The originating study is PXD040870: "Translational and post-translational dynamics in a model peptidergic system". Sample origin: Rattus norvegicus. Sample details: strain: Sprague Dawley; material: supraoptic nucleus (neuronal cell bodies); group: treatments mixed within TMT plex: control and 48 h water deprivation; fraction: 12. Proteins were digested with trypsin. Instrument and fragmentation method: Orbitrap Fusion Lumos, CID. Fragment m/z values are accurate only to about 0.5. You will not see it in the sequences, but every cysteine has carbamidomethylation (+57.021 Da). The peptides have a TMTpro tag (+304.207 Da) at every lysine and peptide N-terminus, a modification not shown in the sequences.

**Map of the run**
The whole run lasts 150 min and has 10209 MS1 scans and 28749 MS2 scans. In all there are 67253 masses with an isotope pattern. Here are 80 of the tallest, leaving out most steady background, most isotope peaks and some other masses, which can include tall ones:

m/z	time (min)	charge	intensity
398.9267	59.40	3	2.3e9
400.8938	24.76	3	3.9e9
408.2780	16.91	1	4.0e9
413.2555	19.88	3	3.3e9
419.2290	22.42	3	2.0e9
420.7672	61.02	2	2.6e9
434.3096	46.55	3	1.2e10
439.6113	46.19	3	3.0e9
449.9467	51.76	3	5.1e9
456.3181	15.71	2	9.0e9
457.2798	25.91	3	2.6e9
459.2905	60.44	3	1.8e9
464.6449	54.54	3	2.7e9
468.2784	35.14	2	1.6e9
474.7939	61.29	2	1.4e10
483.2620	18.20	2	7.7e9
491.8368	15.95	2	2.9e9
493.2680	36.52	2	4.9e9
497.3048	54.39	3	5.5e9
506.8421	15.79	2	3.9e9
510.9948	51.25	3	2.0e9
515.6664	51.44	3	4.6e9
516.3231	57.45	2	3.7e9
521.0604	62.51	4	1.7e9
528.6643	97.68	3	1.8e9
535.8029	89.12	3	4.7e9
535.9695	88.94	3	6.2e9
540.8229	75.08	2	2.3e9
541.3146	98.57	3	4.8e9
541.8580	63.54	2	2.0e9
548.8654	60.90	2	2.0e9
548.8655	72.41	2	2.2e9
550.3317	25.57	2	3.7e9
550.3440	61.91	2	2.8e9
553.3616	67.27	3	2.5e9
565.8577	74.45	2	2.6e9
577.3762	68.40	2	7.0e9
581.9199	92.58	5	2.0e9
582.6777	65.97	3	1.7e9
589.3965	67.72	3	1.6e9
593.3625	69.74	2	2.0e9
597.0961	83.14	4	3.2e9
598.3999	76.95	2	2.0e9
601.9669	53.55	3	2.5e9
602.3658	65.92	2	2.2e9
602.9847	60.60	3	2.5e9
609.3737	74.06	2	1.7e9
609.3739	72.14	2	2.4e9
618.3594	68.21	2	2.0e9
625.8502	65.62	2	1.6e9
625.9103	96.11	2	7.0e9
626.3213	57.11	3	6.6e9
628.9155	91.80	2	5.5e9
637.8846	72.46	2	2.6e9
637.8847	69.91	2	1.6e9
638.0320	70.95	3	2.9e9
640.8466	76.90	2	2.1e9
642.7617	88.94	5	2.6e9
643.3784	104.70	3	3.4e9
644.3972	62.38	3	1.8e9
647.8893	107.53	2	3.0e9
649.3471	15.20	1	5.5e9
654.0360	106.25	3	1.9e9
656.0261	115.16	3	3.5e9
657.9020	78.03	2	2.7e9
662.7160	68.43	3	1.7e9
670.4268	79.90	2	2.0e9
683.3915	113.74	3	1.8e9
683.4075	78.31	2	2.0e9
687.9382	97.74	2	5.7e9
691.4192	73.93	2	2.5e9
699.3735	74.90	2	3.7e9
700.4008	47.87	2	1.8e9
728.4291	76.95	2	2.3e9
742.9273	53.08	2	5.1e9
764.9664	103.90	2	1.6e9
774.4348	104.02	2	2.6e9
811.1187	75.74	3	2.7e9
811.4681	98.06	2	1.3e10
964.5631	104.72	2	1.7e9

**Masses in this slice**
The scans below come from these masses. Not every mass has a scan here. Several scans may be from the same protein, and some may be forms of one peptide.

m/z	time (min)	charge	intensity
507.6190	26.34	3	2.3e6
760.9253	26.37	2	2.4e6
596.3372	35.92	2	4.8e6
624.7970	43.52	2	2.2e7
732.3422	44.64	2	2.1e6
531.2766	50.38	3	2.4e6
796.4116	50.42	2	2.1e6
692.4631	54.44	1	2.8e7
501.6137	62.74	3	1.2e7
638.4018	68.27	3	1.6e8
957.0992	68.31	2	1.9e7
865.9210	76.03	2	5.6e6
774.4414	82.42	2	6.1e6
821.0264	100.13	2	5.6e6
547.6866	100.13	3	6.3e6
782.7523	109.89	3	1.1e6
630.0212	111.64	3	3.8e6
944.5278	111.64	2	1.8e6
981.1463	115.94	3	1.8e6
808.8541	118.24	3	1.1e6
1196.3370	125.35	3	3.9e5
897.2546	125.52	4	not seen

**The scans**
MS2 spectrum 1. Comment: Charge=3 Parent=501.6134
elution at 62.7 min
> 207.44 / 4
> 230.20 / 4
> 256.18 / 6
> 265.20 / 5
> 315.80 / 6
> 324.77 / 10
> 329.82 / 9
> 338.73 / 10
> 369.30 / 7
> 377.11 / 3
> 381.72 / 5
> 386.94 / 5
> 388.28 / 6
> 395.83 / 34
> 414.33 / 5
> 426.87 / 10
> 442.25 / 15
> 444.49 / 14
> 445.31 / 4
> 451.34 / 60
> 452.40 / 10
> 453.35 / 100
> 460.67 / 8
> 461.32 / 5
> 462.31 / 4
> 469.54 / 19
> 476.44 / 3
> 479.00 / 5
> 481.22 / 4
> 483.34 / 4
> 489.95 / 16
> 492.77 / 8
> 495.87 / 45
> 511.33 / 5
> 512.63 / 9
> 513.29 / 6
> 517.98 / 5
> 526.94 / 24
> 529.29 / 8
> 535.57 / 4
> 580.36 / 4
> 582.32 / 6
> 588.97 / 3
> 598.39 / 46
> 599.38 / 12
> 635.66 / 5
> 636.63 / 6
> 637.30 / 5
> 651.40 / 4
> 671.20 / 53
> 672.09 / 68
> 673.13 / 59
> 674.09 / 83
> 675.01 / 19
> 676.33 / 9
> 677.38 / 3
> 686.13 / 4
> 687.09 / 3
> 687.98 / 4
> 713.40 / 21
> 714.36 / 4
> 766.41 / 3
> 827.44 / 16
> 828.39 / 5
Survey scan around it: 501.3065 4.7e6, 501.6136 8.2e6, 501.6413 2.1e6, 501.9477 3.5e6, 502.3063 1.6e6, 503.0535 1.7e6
What each peak is:
mz,ion
451.34,y1 +K
598.39,y2 +F
713.40,y3 +D
827.44,y4 +N
442.25,b1 +H
529.29,b2 +S
676.33,b3 +F
338.73,b3²⁺
395.83,b4²⁺ +N
453.35,b5²⁺ +D
526.94,b6²⁺ +F
580.36,y2-H2O
495.87,parent-H2O³⁺
452.40,y1 13C
599.38,y2 13C
677.38,b3 13C
714.36,y3 13C
828.39,y4 13C
Candidates, best first:
1. HSFNDFK	99%
From: Adenylate cyclase type 2 (Adcy2, P26769)

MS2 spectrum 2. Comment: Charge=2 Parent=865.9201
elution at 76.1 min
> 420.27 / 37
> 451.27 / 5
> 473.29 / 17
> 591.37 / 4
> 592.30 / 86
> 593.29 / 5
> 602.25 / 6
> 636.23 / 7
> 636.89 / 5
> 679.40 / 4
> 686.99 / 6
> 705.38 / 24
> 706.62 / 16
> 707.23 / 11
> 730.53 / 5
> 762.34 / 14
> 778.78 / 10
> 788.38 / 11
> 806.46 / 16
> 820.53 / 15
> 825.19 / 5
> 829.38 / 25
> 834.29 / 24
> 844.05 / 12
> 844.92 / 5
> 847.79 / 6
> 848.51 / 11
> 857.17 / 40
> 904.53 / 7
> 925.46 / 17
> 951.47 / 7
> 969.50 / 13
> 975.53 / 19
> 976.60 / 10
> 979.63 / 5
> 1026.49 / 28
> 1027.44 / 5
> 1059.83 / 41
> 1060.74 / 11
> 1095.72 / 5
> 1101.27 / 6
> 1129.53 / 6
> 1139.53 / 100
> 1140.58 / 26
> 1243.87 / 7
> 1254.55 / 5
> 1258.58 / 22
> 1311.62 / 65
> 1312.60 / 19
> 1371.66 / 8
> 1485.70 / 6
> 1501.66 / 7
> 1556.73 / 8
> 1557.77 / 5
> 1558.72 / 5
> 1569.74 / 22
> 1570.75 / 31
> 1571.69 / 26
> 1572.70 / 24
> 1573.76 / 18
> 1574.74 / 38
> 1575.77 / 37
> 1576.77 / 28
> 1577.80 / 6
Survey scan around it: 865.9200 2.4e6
What each peak is:
mz,ion
473.29,y4
602.25,y5 +E
762.34,y6 +C
925.46,y7 +Y
1026.49,y8 +T
1139.53,y9 +I
1254.55,y10 +D
1311.62,y11 +G
420.27,b1 +D
592.30,b3 +GD
705.38,b4 +I
806.46,b5 +T
969.50,b6 +Y
1129.53,b7 +C
1258.58,b8 +E
1371.66,b9 +L
1485.70,b10 +N
1556.73,b11 +A
788.38,b5-H2O
951.47,b6-H2O
857.17,parent-H2O²⁺
593.29,b3 13C
1027.44,y8 13C
1140.58,y9 13C
1312.60,y11 13C
1557.77,b11 13C
Candidates, best first:
1. DGDITYCELNAR	99%
From: Neurexin-2 (Nrxn2, Q63374)

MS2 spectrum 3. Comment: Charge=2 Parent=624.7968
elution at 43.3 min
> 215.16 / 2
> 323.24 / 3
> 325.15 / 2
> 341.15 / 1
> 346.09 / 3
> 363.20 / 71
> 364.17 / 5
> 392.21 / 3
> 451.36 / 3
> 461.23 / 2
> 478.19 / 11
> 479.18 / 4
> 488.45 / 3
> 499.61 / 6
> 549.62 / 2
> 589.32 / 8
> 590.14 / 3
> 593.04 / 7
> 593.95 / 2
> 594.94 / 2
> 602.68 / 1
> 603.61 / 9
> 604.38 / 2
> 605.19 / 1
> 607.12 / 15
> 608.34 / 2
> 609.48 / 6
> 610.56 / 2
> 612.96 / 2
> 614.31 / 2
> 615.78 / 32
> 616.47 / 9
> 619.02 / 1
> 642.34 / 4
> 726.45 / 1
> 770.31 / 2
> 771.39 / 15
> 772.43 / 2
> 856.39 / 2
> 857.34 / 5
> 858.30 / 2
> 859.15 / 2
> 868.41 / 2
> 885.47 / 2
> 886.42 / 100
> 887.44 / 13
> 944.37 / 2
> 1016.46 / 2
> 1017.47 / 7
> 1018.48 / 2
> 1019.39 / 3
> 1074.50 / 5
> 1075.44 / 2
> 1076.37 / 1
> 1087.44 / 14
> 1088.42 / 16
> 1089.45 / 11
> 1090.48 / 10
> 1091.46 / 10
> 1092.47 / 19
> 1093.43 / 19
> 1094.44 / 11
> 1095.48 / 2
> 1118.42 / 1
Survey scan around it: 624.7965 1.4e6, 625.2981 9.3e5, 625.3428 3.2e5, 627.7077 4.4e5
What each peak is:
mz,ion
363.20,y3 +MGR
478.19,y4 +D
607.12,y5 +E
857.34,y7 +SY
392.21,b1 +S
642.34,b3 +SY
771.39,b4 +E
886.42,b5 +D
1017.47,b6 +M
1074.50,b7 +G
346.09,y3-NH3
589.32,y5-H2O
451.36,a2
614.31,a3
615.78,parent-H2O²⁺
772.43,b4 13C
858.30,y7 13C
887.44,b5 13C
1018.48,b6 13C
1075.44,b7 13C
Candidates, best first:
1. SSYEDMGR	99%
From: Aconitate hydratase, mitochondrial (Aco2, Q9ER34)

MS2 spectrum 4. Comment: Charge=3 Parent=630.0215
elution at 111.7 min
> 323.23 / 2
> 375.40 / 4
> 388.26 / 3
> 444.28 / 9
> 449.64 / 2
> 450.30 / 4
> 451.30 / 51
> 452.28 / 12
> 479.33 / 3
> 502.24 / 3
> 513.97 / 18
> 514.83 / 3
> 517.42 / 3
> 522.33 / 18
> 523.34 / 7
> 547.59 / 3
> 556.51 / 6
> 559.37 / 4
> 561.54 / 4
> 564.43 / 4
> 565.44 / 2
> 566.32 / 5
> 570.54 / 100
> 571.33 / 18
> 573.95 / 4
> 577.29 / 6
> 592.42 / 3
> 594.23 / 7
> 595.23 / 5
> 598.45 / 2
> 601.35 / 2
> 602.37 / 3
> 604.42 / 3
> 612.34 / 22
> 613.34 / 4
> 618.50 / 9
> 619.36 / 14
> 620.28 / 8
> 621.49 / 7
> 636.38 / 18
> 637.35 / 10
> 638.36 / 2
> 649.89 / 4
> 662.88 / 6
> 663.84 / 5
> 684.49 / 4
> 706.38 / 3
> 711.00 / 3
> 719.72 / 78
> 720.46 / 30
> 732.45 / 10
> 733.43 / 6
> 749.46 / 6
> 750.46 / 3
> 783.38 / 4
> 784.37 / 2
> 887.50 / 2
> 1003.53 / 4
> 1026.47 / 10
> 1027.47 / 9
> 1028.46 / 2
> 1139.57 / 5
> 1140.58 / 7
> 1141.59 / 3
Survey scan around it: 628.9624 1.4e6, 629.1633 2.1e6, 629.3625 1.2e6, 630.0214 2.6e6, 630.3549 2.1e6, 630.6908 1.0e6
What each peak is:
mz,ion
451.30,y1 +K
522.33,y2 +A
636.38,y3 +N
749.46,y4 +L
783.38,b3 +EWY
1026.47,b5 +DQ
513.97,b5²⁺
1139.57,b6 +L
570.54,b6²⁺
719.72,b9²⁺ +LNA
619.36,y3-NH3
732.45,y4-NH3
592.42,a2
452.28,y1 13C
523.34,y2 13C
637.35,y3 13C
733.43,y4-NH3 13C
750.46,y4 13C
Candidates, best first:
1. EWYDQLLNAK	99%
From: BAI1-associated protein 3 (Baiap3, A0ABK0LCH6)

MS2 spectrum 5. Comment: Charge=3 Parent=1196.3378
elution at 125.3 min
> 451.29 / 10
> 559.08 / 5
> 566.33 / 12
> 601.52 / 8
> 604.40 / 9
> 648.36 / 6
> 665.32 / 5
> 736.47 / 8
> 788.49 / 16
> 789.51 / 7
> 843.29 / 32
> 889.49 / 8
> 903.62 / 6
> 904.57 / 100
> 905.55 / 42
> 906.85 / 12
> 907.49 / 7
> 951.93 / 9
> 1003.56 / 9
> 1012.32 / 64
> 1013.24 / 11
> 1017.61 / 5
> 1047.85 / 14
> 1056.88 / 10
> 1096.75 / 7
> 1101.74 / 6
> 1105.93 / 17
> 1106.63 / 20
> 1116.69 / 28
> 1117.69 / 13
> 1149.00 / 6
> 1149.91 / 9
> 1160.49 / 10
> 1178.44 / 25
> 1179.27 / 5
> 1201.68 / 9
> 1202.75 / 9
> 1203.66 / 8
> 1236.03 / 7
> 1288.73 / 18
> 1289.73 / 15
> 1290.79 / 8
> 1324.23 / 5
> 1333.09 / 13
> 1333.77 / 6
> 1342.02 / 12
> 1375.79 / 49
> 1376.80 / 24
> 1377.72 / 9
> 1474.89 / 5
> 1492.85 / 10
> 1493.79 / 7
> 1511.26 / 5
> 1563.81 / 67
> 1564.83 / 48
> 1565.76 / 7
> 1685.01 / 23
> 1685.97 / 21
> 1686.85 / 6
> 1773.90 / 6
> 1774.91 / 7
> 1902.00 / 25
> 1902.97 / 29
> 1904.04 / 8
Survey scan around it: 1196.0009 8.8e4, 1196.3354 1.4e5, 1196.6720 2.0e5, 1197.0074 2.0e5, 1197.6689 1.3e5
What each peak is:
mz,ion
451.29,y1 +K
566.33,y2 +D
665.32,y3 +V
736.47,y4 +A
904.57,y6 +PA
1017.61,y7 +L
1201.68,y9 +PS
601.52,y9²⁺
1288.73,y10 +S
1375.79,y11 +S
1474.89,y12 +V
1685.01,y14 +PL
843.29,y14²⁺
906.85,y15²⁺ +Q
1012.32,y17²⁺ +PL
604.40,b3 +N(deam)AI
788.49,b5 +AI
889.49,b6 +T
1003.56,b7 +N
1116.69,b8 +I
1492.85,b12
1563.81,b13 +A
1773.90,b15 +PL
1902.00,b16 +Q
951.93,b16²⁺
1056.88,b18²⁺ +PL
1105.93,b19²⁺ +V
1149.91,b20²⁺ +S
1342.02,b24²⁺
648.36,y3-NH3
1047.85,y18²⁺ or b18-H2O²⁺
905.55,y6 13C
1117.69,b8 13C
1202.75,y9 13C
1289.73,y10 13C
1376.80,y11 13C
1493.79,b12 13C
1564.83,b13 13C
1685.97,y14 13C
1774.91,b15 13C
1902.97,b16 13C
Candidates, best first:
1. N(deam)AIAITNISSSDAPLQPLVSSPSLPAAVDK via the M+1 peak	90%
From: Small ArfGAP 1 (Smap1, A0ABK0L9X6)

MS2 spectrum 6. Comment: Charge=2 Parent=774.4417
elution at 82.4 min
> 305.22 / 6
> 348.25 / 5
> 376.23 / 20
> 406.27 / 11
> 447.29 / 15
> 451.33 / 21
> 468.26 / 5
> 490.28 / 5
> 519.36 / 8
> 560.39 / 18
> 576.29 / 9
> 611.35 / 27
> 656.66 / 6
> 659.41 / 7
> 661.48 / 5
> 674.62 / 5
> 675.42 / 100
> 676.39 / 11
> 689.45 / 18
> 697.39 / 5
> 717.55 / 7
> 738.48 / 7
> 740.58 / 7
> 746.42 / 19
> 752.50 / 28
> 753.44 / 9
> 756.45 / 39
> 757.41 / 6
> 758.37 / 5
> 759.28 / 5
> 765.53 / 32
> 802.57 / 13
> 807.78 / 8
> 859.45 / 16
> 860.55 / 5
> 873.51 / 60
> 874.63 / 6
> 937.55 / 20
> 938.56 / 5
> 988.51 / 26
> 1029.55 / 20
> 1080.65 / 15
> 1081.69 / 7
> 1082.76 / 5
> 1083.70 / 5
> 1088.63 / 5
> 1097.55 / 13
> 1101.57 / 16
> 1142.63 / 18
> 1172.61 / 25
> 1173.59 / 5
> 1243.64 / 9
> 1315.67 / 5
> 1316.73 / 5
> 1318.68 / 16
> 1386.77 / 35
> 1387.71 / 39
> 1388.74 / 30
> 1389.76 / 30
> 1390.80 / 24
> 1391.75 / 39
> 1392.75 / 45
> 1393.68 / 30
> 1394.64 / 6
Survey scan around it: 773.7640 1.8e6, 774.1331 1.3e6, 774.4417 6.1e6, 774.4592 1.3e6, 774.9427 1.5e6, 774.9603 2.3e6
What each peak is:
mz,ion
451.33,y1 +K
611.35,y2 +C
873.51,y4 +VY
988.51,y5 +D
1101.57,y6 +L
1172.61,y7 +A
376.23,b1 +A
447.29,b2 +A
560.39,b3 +L
675.42,b4 +D
937.55,b6 +VY
1097.55,b7 +C
1083.70,y6-H2O
348.25,a1
756.45,y3-H2O or b5-H2O
765.53,parent-H2O²⁺
676.39,b4 13C
874.63,y4 13C
938.56,b6 13C
1173.59,y7 13C
Candidates, best first:
1. AALDVYCK	99%
From: Anaphase-promoting complex subunit 2 (Anapc2, F7EWF8)

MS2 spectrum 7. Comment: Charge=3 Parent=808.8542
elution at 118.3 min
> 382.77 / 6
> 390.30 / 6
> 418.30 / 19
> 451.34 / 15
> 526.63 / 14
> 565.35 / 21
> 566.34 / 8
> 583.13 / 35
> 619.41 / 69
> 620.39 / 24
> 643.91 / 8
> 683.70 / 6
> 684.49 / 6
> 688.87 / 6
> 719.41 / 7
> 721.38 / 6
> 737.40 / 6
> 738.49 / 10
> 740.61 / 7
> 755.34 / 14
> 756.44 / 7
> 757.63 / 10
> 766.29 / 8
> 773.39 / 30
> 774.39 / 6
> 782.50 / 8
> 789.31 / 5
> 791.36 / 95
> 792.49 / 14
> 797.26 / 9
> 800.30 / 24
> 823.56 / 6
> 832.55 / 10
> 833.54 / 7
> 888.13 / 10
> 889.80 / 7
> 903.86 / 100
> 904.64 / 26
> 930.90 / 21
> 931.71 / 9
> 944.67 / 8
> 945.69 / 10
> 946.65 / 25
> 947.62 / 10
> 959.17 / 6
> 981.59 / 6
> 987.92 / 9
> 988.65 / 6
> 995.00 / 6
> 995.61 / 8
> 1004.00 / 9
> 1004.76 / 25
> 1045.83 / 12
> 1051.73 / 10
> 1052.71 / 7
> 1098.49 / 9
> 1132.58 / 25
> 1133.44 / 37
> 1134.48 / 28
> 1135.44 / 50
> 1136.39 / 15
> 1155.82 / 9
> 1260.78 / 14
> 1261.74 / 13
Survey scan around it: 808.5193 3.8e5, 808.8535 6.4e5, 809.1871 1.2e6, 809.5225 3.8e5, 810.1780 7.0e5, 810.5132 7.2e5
What each peak is:
mz,ion
451.34,y1 +K
619.41,y3 +PA
1051.73,y4 +K
583.13,y5²⁺ +I
740.61,y8²⁺ +LSD
797.26,y9²⁺ +I
930.90,y12²⁺ +PGL
1004.00,y13²⁺ +F
418.30,b1 +I
565.35,b2 +F
719.41,b4 +PG
832.55,b5 +L
945.69,b6 +I
1260.78,b9 +LSD
903.86,b11²⁺ +IK
987.92,b13²⁺ +PA
390.30,a1
566.34,b2 13C
620.39,y3 13C
1052.71,y4 13C
1261.74,b9 13C
Candidates, best first:
1. IFPGLILSDIKPAK	99%
From: Adenylate cyclase type 1 (Adcy1, A0ABK0LB28)

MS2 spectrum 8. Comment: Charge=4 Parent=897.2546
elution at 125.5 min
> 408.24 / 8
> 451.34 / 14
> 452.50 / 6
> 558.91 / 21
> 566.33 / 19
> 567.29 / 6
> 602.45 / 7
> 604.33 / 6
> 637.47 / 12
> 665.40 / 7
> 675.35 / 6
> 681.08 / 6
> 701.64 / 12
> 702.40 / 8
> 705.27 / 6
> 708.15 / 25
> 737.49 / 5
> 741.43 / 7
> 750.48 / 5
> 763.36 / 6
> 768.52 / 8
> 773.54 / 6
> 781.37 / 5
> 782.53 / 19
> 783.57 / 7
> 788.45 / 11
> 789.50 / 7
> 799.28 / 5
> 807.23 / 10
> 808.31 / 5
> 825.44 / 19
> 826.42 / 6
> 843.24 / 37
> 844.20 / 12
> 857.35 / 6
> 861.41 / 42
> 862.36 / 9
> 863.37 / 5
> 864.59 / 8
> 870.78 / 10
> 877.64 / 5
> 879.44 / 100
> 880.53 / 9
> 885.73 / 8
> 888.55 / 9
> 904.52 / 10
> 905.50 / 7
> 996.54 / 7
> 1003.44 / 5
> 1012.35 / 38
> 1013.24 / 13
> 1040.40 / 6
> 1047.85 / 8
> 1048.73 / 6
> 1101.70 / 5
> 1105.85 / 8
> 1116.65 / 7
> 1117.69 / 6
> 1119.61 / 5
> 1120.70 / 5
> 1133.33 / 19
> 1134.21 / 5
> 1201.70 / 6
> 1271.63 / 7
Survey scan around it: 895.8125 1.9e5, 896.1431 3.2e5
What each peak is:
mz,ion
451.34,y1 +K
566.33,y2 +D
665.40,y3 +V
904.52,y6 +PAA
1201.70,y9 +PSL
843.24,y14²⁺
1012.35,y17²⁺ +PLQ
604.33,b3 +N(deam)AI
675.35,b4 +A
788.45,b5 +I
1116.65,b8 +TNI
558.91,b8²⁺
782.53,b13²⁺
1047.85,y18²⁺ or b18-H2O²⁺
452.50,y1 13C
567.29,y2 13C
905.50,y6 13C
1117.69,b8 13C
Candidates, best first:
1. N(deam)AIAITNISSSDAPLQPLVSSPSLPAAVDK	90%
2. NAIAITN(deam)ISSSDAPLQPLVSSPSLPAAVDK	5%
From: Small ArfGAP 1 (Smap1, A0ABK0L9X6)

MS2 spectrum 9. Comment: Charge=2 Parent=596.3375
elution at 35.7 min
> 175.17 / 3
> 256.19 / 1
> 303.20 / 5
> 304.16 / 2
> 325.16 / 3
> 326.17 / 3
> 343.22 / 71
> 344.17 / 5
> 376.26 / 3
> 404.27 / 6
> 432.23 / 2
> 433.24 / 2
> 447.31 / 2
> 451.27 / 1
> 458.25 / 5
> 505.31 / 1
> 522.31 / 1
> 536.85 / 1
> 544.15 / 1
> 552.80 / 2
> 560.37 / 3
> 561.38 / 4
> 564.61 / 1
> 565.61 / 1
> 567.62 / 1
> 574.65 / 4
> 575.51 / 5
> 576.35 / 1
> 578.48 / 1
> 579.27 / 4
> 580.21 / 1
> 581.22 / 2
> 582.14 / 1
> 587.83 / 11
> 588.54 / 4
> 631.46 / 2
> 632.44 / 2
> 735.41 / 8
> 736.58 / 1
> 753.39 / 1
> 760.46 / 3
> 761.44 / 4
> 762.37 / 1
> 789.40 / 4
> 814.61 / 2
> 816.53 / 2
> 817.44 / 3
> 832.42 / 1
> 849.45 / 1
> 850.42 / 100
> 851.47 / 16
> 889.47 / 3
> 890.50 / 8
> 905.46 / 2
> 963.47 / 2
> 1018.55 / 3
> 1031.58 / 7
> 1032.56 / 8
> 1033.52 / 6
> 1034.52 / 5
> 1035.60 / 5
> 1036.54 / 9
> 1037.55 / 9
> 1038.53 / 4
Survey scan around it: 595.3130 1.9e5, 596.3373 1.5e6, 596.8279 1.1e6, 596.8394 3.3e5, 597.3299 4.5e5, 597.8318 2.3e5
What each peak is:
mz,ion
175.17,y1 +R
303.20,y2 +Q
432.23,y3 +E
561.38,y4 +E
816.53,y7 +AIA
376.26,b1 +A
560.37,b3 +AI
760.46,b5 +AE
889.47,b6 +E
Candidates, best first:
1. AAIAEEQR	90%
From: Coiled-coil domain-containing protein 91 (Ccdc91, Q6AY97)

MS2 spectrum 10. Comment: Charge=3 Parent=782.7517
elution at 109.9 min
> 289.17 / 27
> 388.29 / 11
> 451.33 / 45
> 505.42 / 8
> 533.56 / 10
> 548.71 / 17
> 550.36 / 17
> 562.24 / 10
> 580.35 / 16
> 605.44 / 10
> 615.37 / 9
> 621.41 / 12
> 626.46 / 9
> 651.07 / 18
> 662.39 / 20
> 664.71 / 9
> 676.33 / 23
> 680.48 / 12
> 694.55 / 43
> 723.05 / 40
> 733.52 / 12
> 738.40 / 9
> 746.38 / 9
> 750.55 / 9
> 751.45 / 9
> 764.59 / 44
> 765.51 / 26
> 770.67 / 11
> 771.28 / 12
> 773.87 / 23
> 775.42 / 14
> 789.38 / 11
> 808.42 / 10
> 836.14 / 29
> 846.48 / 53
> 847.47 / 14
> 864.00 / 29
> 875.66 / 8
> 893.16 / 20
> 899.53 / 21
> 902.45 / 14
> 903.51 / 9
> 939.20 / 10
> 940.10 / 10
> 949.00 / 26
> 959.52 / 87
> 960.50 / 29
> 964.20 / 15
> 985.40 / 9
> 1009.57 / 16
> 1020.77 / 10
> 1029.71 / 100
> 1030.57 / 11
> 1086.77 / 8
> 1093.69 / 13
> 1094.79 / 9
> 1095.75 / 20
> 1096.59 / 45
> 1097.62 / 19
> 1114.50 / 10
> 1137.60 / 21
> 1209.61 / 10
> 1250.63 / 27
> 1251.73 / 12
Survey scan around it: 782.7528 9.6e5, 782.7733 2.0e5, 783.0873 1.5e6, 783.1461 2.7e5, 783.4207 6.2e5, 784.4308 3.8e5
What each peak is:
mz,ion
289.17,y2 +NR
562.24,y5 +TGD
676.33,y6 +N
789.38,y7 +L
902.45,y8 +L
959.52,y9 +G
1096.59,y10 +H
548.71,y10²⁺
1209.61,y11 +L
964.20,y17²⁺
662.39,b3 +DLE
775.42,b4 +L
846.48,b5 +A
1009.57,b6 +Y
1137.60,b7 +Q
1250.63,b8 +L
694.55,b9²⁺ +H
723.05,b10²⁺ +G
836.14,b12²⁺ +LL
893.16,b13²⁺ +N
1029.71,b16²⁺ +TGD
1086.77,b17²⁺ +N
505.42,a2 or b6²⁺
605.44,y11²⁺ or y16³⁺
847.47,b5 13C
903.51,y8 13C
960.50,y9 13C
1097.62,y10 13C
1251.73,b8 13C
Candidates, best first:
1. DLELAYQLHGLLNTGDNR	99%
From: Small ribosomal subunit protein mS39 (Ptcd3, A0A8I6ANU2)

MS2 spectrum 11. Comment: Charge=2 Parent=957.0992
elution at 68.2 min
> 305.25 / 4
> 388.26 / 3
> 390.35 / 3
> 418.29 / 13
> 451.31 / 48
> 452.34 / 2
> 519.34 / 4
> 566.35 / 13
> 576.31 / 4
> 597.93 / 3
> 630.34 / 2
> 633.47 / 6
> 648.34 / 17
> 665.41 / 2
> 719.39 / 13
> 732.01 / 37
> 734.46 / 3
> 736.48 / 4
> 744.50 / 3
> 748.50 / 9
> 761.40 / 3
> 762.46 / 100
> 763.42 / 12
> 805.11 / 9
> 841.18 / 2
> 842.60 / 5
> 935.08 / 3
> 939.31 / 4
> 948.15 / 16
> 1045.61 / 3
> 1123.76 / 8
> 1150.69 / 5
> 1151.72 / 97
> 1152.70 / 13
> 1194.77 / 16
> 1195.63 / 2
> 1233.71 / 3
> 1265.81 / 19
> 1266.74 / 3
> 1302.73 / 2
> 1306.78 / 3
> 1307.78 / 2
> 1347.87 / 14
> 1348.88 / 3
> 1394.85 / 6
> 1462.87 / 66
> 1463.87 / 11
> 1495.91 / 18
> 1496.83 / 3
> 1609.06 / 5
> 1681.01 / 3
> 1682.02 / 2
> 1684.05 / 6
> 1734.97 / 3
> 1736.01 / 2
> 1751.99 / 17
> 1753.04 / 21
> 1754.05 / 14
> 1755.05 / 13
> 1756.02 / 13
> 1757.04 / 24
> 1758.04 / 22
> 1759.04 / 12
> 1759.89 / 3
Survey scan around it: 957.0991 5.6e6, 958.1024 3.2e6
What each peak is:
mz,ion
451.31,y1 +K
566.35,y2 +D
665.41,y3 +V
762.46,y4 +P
1194.77,y5 +K
597.93,y5²⁺
1265.81,y6 +A
633.47,y6²⁺
1394.85,y7 +E
1495.91,y8 +T
748.50,y8²⁺
418.29,b1 +L
519.34,b2 +T
648.34,b3 +E
719.39,b4 +A
1151.72,b5 +K
1347.87,b7 +PV
1462.87,b8 +D
732.01,b8²⁺
744.50,y4-H2O
630.34,b3-H2O
390.35,a1
1123.76,a5
948.15,parent-H2O²⁺
452.34,y1 13C
763.42,y4 13C
1152.70,b5 13C
1195.63,y5 13C
1266.74,y6 13C
1348.88,b7 13C
1463.87,b8 13C
1496.83,y8 13C
Candidates, best first:
1. LTEAKPVDK	99%
From: Large ribosomal subunit protein bL12m (Mrpl12, D3ZXF9)

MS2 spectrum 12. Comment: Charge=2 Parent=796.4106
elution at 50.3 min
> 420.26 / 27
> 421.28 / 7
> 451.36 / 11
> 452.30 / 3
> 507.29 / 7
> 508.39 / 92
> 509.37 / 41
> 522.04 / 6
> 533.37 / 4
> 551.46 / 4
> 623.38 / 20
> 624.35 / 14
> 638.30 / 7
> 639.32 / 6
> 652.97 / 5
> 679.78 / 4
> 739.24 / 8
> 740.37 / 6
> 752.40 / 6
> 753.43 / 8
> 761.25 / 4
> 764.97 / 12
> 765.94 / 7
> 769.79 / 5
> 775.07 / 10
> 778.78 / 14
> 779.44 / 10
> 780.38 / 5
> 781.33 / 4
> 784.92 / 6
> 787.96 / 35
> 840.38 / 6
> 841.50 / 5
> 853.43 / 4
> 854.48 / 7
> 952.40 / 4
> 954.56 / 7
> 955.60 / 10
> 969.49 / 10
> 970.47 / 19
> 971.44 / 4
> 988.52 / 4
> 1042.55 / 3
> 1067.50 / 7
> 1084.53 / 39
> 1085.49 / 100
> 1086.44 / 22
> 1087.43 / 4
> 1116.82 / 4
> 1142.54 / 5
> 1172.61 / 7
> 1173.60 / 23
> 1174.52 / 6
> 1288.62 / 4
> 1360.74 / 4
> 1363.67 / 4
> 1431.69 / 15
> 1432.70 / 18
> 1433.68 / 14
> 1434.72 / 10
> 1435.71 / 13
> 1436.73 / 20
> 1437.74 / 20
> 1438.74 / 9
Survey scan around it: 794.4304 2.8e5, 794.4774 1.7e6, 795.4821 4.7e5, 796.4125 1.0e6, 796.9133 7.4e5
What each peak is:
mz,ion
451.36,y1 +K
508.39,y2 +G
623.38,y3 +N(deam)
752.40,y4 +E
853.43,y5 +T
954.56,y6 +T
1085.49,y7 +M
1172.61,y8 +S
420.26,b1 +D
507.29,b2 +S
638.30,b3 +M
840.38,b5 +TT
969.49,b6 +E
1084.53,b7 +N(deam)
421.28,b1 13C
452.30,y1 13C
509.37,y2 13C
1086.44,y7 13C
Candidates, best first:
1. DSMTTEN(deam)GK	99%
From: Adenylate cyclase type 2 (Adcy2, P26769)

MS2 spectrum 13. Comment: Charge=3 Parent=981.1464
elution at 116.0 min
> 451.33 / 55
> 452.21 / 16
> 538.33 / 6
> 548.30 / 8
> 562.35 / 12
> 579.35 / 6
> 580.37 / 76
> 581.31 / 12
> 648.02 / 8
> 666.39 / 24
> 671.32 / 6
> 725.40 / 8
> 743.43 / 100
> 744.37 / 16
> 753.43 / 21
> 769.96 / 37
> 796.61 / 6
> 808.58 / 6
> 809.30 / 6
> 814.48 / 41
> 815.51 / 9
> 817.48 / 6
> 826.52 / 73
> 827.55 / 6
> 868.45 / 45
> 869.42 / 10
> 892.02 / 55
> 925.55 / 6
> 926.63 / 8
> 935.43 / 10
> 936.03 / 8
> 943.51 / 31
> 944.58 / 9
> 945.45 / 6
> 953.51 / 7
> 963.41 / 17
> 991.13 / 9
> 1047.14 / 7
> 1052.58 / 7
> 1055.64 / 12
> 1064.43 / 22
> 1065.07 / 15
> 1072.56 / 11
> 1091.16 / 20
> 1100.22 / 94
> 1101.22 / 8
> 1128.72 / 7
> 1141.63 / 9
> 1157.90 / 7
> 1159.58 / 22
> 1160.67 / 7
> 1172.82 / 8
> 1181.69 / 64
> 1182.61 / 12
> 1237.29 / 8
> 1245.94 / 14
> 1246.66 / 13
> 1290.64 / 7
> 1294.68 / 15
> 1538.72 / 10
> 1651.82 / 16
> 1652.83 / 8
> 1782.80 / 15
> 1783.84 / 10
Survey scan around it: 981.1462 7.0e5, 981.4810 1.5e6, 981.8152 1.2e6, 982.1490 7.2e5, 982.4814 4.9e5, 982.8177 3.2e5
What each peak is:
mz,ion
451.33,y1 +K
580.37,y2 +E
743.43,y3 +Y
814.48,y4 +A
943.51,y5 +E
1072.56,y6 +E
1159.58,y7 +S
1290.64,y8 +M
666.39,b3 +M(ox)TL
753.43,b4 +S
868.45,b5 +D
1052.58,b7 +PS
1294.68,b9 +EL
648.02,b9²⁺
1538.72,b11 +DE
769.96,b11²⁺
1651.82,b12 +L
826.52,b12²⁺
1782.80,b13 +M
892.02,b13²⁺
935.43,b14²⁺ +S
1064.43,b16²⁺ +EE
1100.22,b17²⁺ +A
1181.69,b18²⁺ +Y
562.35,y2-H2O
925.55,y5-H2O
1141.63,y7-H2O
817.48,b12-H2O²⁺
926.63,b14-H2O²⁺
991.13,b15-H2O²⁺
1055.64,b16-H2O²⁺
1091.16,b17-H2O²⁺
725.40,y3-H2O or a4
1245.94,y19²⁺ or b19²⁺
581.31,y2 13C
744.37,y3 13C
815.51,y4 13C
869.42,b5 13C
944.58,y5 13C
1160.67,y7 13C
1652.83,b12 13C
1783.84,b13 13C
Candidates, best first:
1. M(ox)TLSDPSELDELMSEEAYEK	99%
From: Glycine cleavage system H protein, mitochondrial (Gcsh, Q5I0P2)

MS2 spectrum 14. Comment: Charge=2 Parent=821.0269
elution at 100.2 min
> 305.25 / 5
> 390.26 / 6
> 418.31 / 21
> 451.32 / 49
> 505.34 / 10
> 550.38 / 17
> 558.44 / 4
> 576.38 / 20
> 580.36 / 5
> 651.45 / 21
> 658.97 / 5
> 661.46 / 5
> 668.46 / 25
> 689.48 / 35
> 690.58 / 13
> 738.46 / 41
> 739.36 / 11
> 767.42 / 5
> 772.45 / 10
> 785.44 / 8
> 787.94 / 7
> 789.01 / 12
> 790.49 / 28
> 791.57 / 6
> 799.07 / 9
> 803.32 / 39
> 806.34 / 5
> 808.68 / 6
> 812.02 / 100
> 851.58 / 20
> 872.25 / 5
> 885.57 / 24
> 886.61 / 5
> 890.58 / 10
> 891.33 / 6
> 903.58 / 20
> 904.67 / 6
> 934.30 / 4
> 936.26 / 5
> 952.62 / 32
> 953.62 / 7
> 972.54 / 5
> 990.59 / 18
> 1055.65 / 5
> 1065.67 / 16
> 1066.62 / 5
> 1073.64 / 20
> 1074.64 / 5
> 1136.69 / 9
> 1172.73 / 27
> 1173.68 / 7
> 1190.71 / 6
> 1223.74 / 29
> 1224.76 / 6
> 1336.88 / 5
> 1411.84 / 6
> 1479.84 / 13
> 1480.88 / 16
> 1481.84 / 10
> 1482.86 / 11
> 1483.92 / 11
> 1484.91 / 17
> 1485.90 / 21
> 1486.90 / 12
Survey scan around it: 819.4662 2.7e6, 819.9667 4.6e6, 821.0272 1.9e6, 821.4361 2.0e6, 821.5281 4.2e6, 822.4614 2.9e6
What each peak is:
mz,ion
451.32,y1 +K
550.38,y2 +V
651.45,y3 +T
738.46,y4 +S
851.58,y5 +L
952.62,y6 +T
1065.67,y7 +L
1136.69,y8 +A
1223.74,y9 +S
418.31,b1 +L
505.34,b2 +S
576.38,b3 +A
689.48,b4 +L
790.49,b5 +T
903.58,b6 +L
990.59,b7 +S
1190.71,b9 +TV
558.44,b3-H2O
772.45,b5-H2O
885.57,b6-H2O
972.54,b7-H2O
1073.64,b8-H2O
1172.73,b9-H2O
390.26,a1
661.46,a4
812.02,parent-H2O²⁺
690.58,b4 13C
739.36,y4 13C
791.57,b5 13C
886.61,b6-H2O 13C
904.67,b6 13C
953.62,y6 13C
1066.62,y7 13C
1173.68,b9-H2O 13C
1224.76,y9 13C
Candidates, best first:
1. LSALTLSTVK	99%
From: Neurexin-2 (Nrxn2, Q63374)

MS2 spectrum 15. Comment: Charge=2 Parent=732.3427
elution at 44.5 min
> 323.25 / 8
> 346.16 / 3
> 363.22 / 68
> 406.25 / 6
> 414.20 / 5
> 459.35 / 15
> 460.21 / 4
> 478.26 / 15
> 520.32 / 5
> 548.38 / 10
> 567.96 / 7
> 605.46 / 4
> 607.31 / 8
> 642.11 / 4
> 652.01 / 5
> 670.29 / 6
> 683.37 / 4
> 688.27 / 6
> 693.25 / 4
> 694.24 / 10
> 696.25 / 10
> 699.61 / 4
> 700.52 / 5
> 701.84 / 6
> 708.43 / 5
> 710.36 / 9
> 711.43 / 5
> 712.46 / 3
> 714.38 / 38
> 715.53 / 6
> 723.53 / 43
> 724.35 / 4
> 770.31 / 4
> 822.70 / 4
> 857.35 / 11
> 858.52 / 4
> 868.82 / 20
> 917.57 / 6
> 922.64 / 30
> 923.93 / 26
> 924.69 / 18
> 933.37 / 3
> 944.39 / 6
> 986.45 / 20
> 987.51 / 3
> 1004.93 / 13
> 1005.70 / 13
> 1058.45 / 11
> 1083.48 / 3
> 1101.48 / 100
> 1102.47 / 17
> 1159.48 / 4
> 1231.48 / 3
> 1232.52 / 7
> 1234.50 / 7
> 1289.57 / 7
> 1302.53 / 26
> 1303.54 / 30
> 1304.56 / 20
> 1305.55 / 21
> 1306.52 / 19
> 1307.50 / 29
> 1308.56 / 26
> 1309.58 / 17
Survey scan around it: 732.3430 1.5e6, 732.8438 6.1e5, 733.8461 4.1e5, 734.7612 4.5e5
Against scan 3, this peptide measures about 215.09 Da heavier. Shared peaks include scan 3's y3, y4 and y7. Shifted by that mass: scan 3's b4 to 986.45 (b6 here), b5 to 1101.48 (b7 here), b6 to 1232.52 (b8 here), b7 to 1289.57 (b9 here).
What each peak is:
mz,ion
363.22,y3 +MGR
478.26,y4 +D
770.31,y6 +YE
857.35,y7 +S
944.39,y8 +S
1058.45,y9 +N
406.25,b1 +T
520.32,b2 +N
694.24,b4 +SS
986.45,b6 +YE
1101.48,b7 +D
1232.52,b8 +M
1289.57,b9 +G
346.16,y3-NH3
1083.48,b7-H2O
723.53,parent-H2O²⁺
858.52,y7 13C
987.51,b6 13C
1102.47,b7 13C
Candidates, best first:
1. TNSSYEDMGR	99%
From: Aconitate hydratase, mitochondrial (Aco2, Q9ER34)

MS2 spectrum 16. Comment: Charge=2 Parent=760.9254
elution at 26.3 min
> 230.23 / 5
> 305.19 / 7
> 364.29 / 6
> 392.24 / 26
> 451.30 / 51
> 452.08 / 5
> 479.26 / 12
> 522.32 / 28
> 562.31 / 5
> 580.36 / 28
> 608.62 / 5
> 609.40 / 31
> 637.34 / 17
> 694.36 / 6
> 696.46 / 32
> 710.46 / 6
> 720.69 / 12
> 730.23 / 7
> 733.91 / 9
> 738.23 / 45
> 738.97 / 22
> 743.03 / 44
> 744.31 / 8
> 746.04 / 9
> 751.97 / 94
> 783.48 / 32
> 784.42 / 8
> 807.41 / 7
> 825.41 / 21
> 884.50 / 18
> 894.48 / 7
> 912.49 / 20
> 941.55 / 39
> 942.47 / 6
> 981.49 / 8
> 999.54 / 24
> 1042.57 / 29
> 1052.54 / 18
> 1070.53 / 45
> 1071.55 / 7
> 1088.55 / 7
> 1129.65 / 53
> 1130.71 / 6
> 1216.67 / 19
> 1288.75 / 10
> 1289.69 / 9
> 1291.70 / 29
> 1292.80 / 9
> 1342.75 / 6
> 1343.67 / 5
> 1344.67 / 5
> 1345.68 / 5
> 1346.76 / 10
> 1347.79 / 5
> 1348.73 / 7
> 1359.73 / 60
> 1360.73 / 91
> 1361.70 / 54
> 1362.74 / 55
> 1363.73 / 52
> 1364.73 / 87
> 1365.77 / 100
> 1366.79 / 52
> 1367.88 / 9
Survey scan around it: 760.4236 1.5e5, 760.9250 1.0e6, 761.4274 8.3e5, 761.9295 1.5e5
What each peak is:
mz,ion
522.32,y2 +AK
609.40,y3 +S
696.46,y4 +S
783.48,y5 +S
884.50,y6 +T
941.55,y7 +G
1042.57,y8 +T
1129.65,y9 +S
392.24,b1 +S
479.26,b2 +S
580.36,b3 +T
637.34,b4 +G
825.41,b6 +TS
912.49,b7 +S
999.54,b8 +S
1070.53,b9 +A
562.31,b3-H2O
807.41,b6-H2O
894.48,b7-H2O
981.49,b8-H2O
1052.54,b9-H2O
364.29,a1
710.46,a5
451.30,y1 or a2
751.97,parent-H2O²⁺
784.42,y5 13C
942.47,y7 13C
1071.55,b9 13C
1130.71,y9 13C
Candidates, best first:
1. SSTGTSSSAK	99%
From: Cytospin-A (Specc1l, Q2KN99)

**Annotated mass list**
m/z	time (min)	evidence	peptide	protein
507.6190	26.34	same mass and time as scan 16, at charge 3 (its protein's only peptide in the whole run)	SSTGTSSSAK	Specc1l (rests on one peptide)
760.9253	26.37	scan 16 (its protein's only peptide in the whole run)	SSTGTSSSAK	Specc1l (rests on one peptide)
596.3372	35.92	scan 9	AAIAEEQR	Ccdc91
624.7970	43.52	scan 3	SSYEDMGR	Aco2
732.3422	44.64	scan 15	TNSSYEDMGR	Aco2
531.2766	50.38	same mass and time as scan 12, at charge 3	DSMTTEN(deam)GK	Adcy2
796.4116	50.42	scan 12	DSMTTEN(deam)GK	Adcy2
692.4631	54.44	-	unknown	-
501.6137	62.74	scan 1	HSFNDFK	Adcy2
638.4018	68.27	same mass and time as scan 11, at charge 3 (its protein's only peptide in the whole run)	LTEAKPVDK	Mrpl12 (rests on one peptide)
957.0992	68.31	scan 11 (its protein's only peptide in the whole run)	LTEAKPVDK	Mrpl12 (rests on one peptide)
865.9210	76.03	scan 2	DGDITYCELNAR	Nrxn2
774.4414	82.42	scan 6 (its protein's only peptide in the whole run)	AALDVYCK	Anapc2 (rests on one peptide)
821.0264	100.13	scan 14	LSALTLSTVK	Nrxn2
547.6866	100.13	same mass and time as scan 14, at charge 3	LSALTLSTVK	Nrxn2
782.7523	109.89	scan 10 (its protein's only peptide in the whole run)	DLELAYQLHGLLNTGDNR	Ptcd3 (rests on one peptide)
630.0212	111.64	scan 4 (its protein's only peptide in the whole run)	EWYDQLLNAK	Baiap3 (rests on one peptide)
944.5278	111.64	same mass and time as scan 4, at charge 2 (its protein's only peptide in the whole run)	EWYDQLLNAK	Baiap3 (rests on one peptide)
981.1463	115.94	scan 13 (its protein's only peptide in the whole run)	M(ox)TLSDPSELDELMSEEAYEK	Gcsh (rests on one peptide)
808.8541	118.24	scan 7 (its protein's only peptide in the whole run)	IFPGLILSDIKPAK	Adcy1 (rests on one peptide)
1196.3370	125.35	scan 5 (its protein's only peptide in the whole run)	N(deam)AIAITNISSSDAPLQPLVSSPSLPAAVDK via the M+1 peak	Smap1 (rests on one peptide)
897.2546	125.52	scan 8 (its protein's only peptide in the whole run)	N(deam)AIAITNISSSDAPLQPLVSSPSLPAAVDK (site uncertain)	Smap1 (rests on one peptide)

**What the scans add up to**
- Scans 1 and 12: 2 peptides of Adenylate cyclase type 2 (Adcy2, P26769). These scans cover residues 513-521 and 989-995 of its 1090 residues.
- Scans 2 and 14: 2 peptides of Neurexin-2 (Nrxn2, Q63374). These scans cover residues 161-170 and 901-912 of its 1715 residues.
- Scans 3 and 15: 2 peptides of Aconitate hydratase, mitochondrial (Aco2, Q9ER34). These scans cover residues 386-395 of its 780 residues.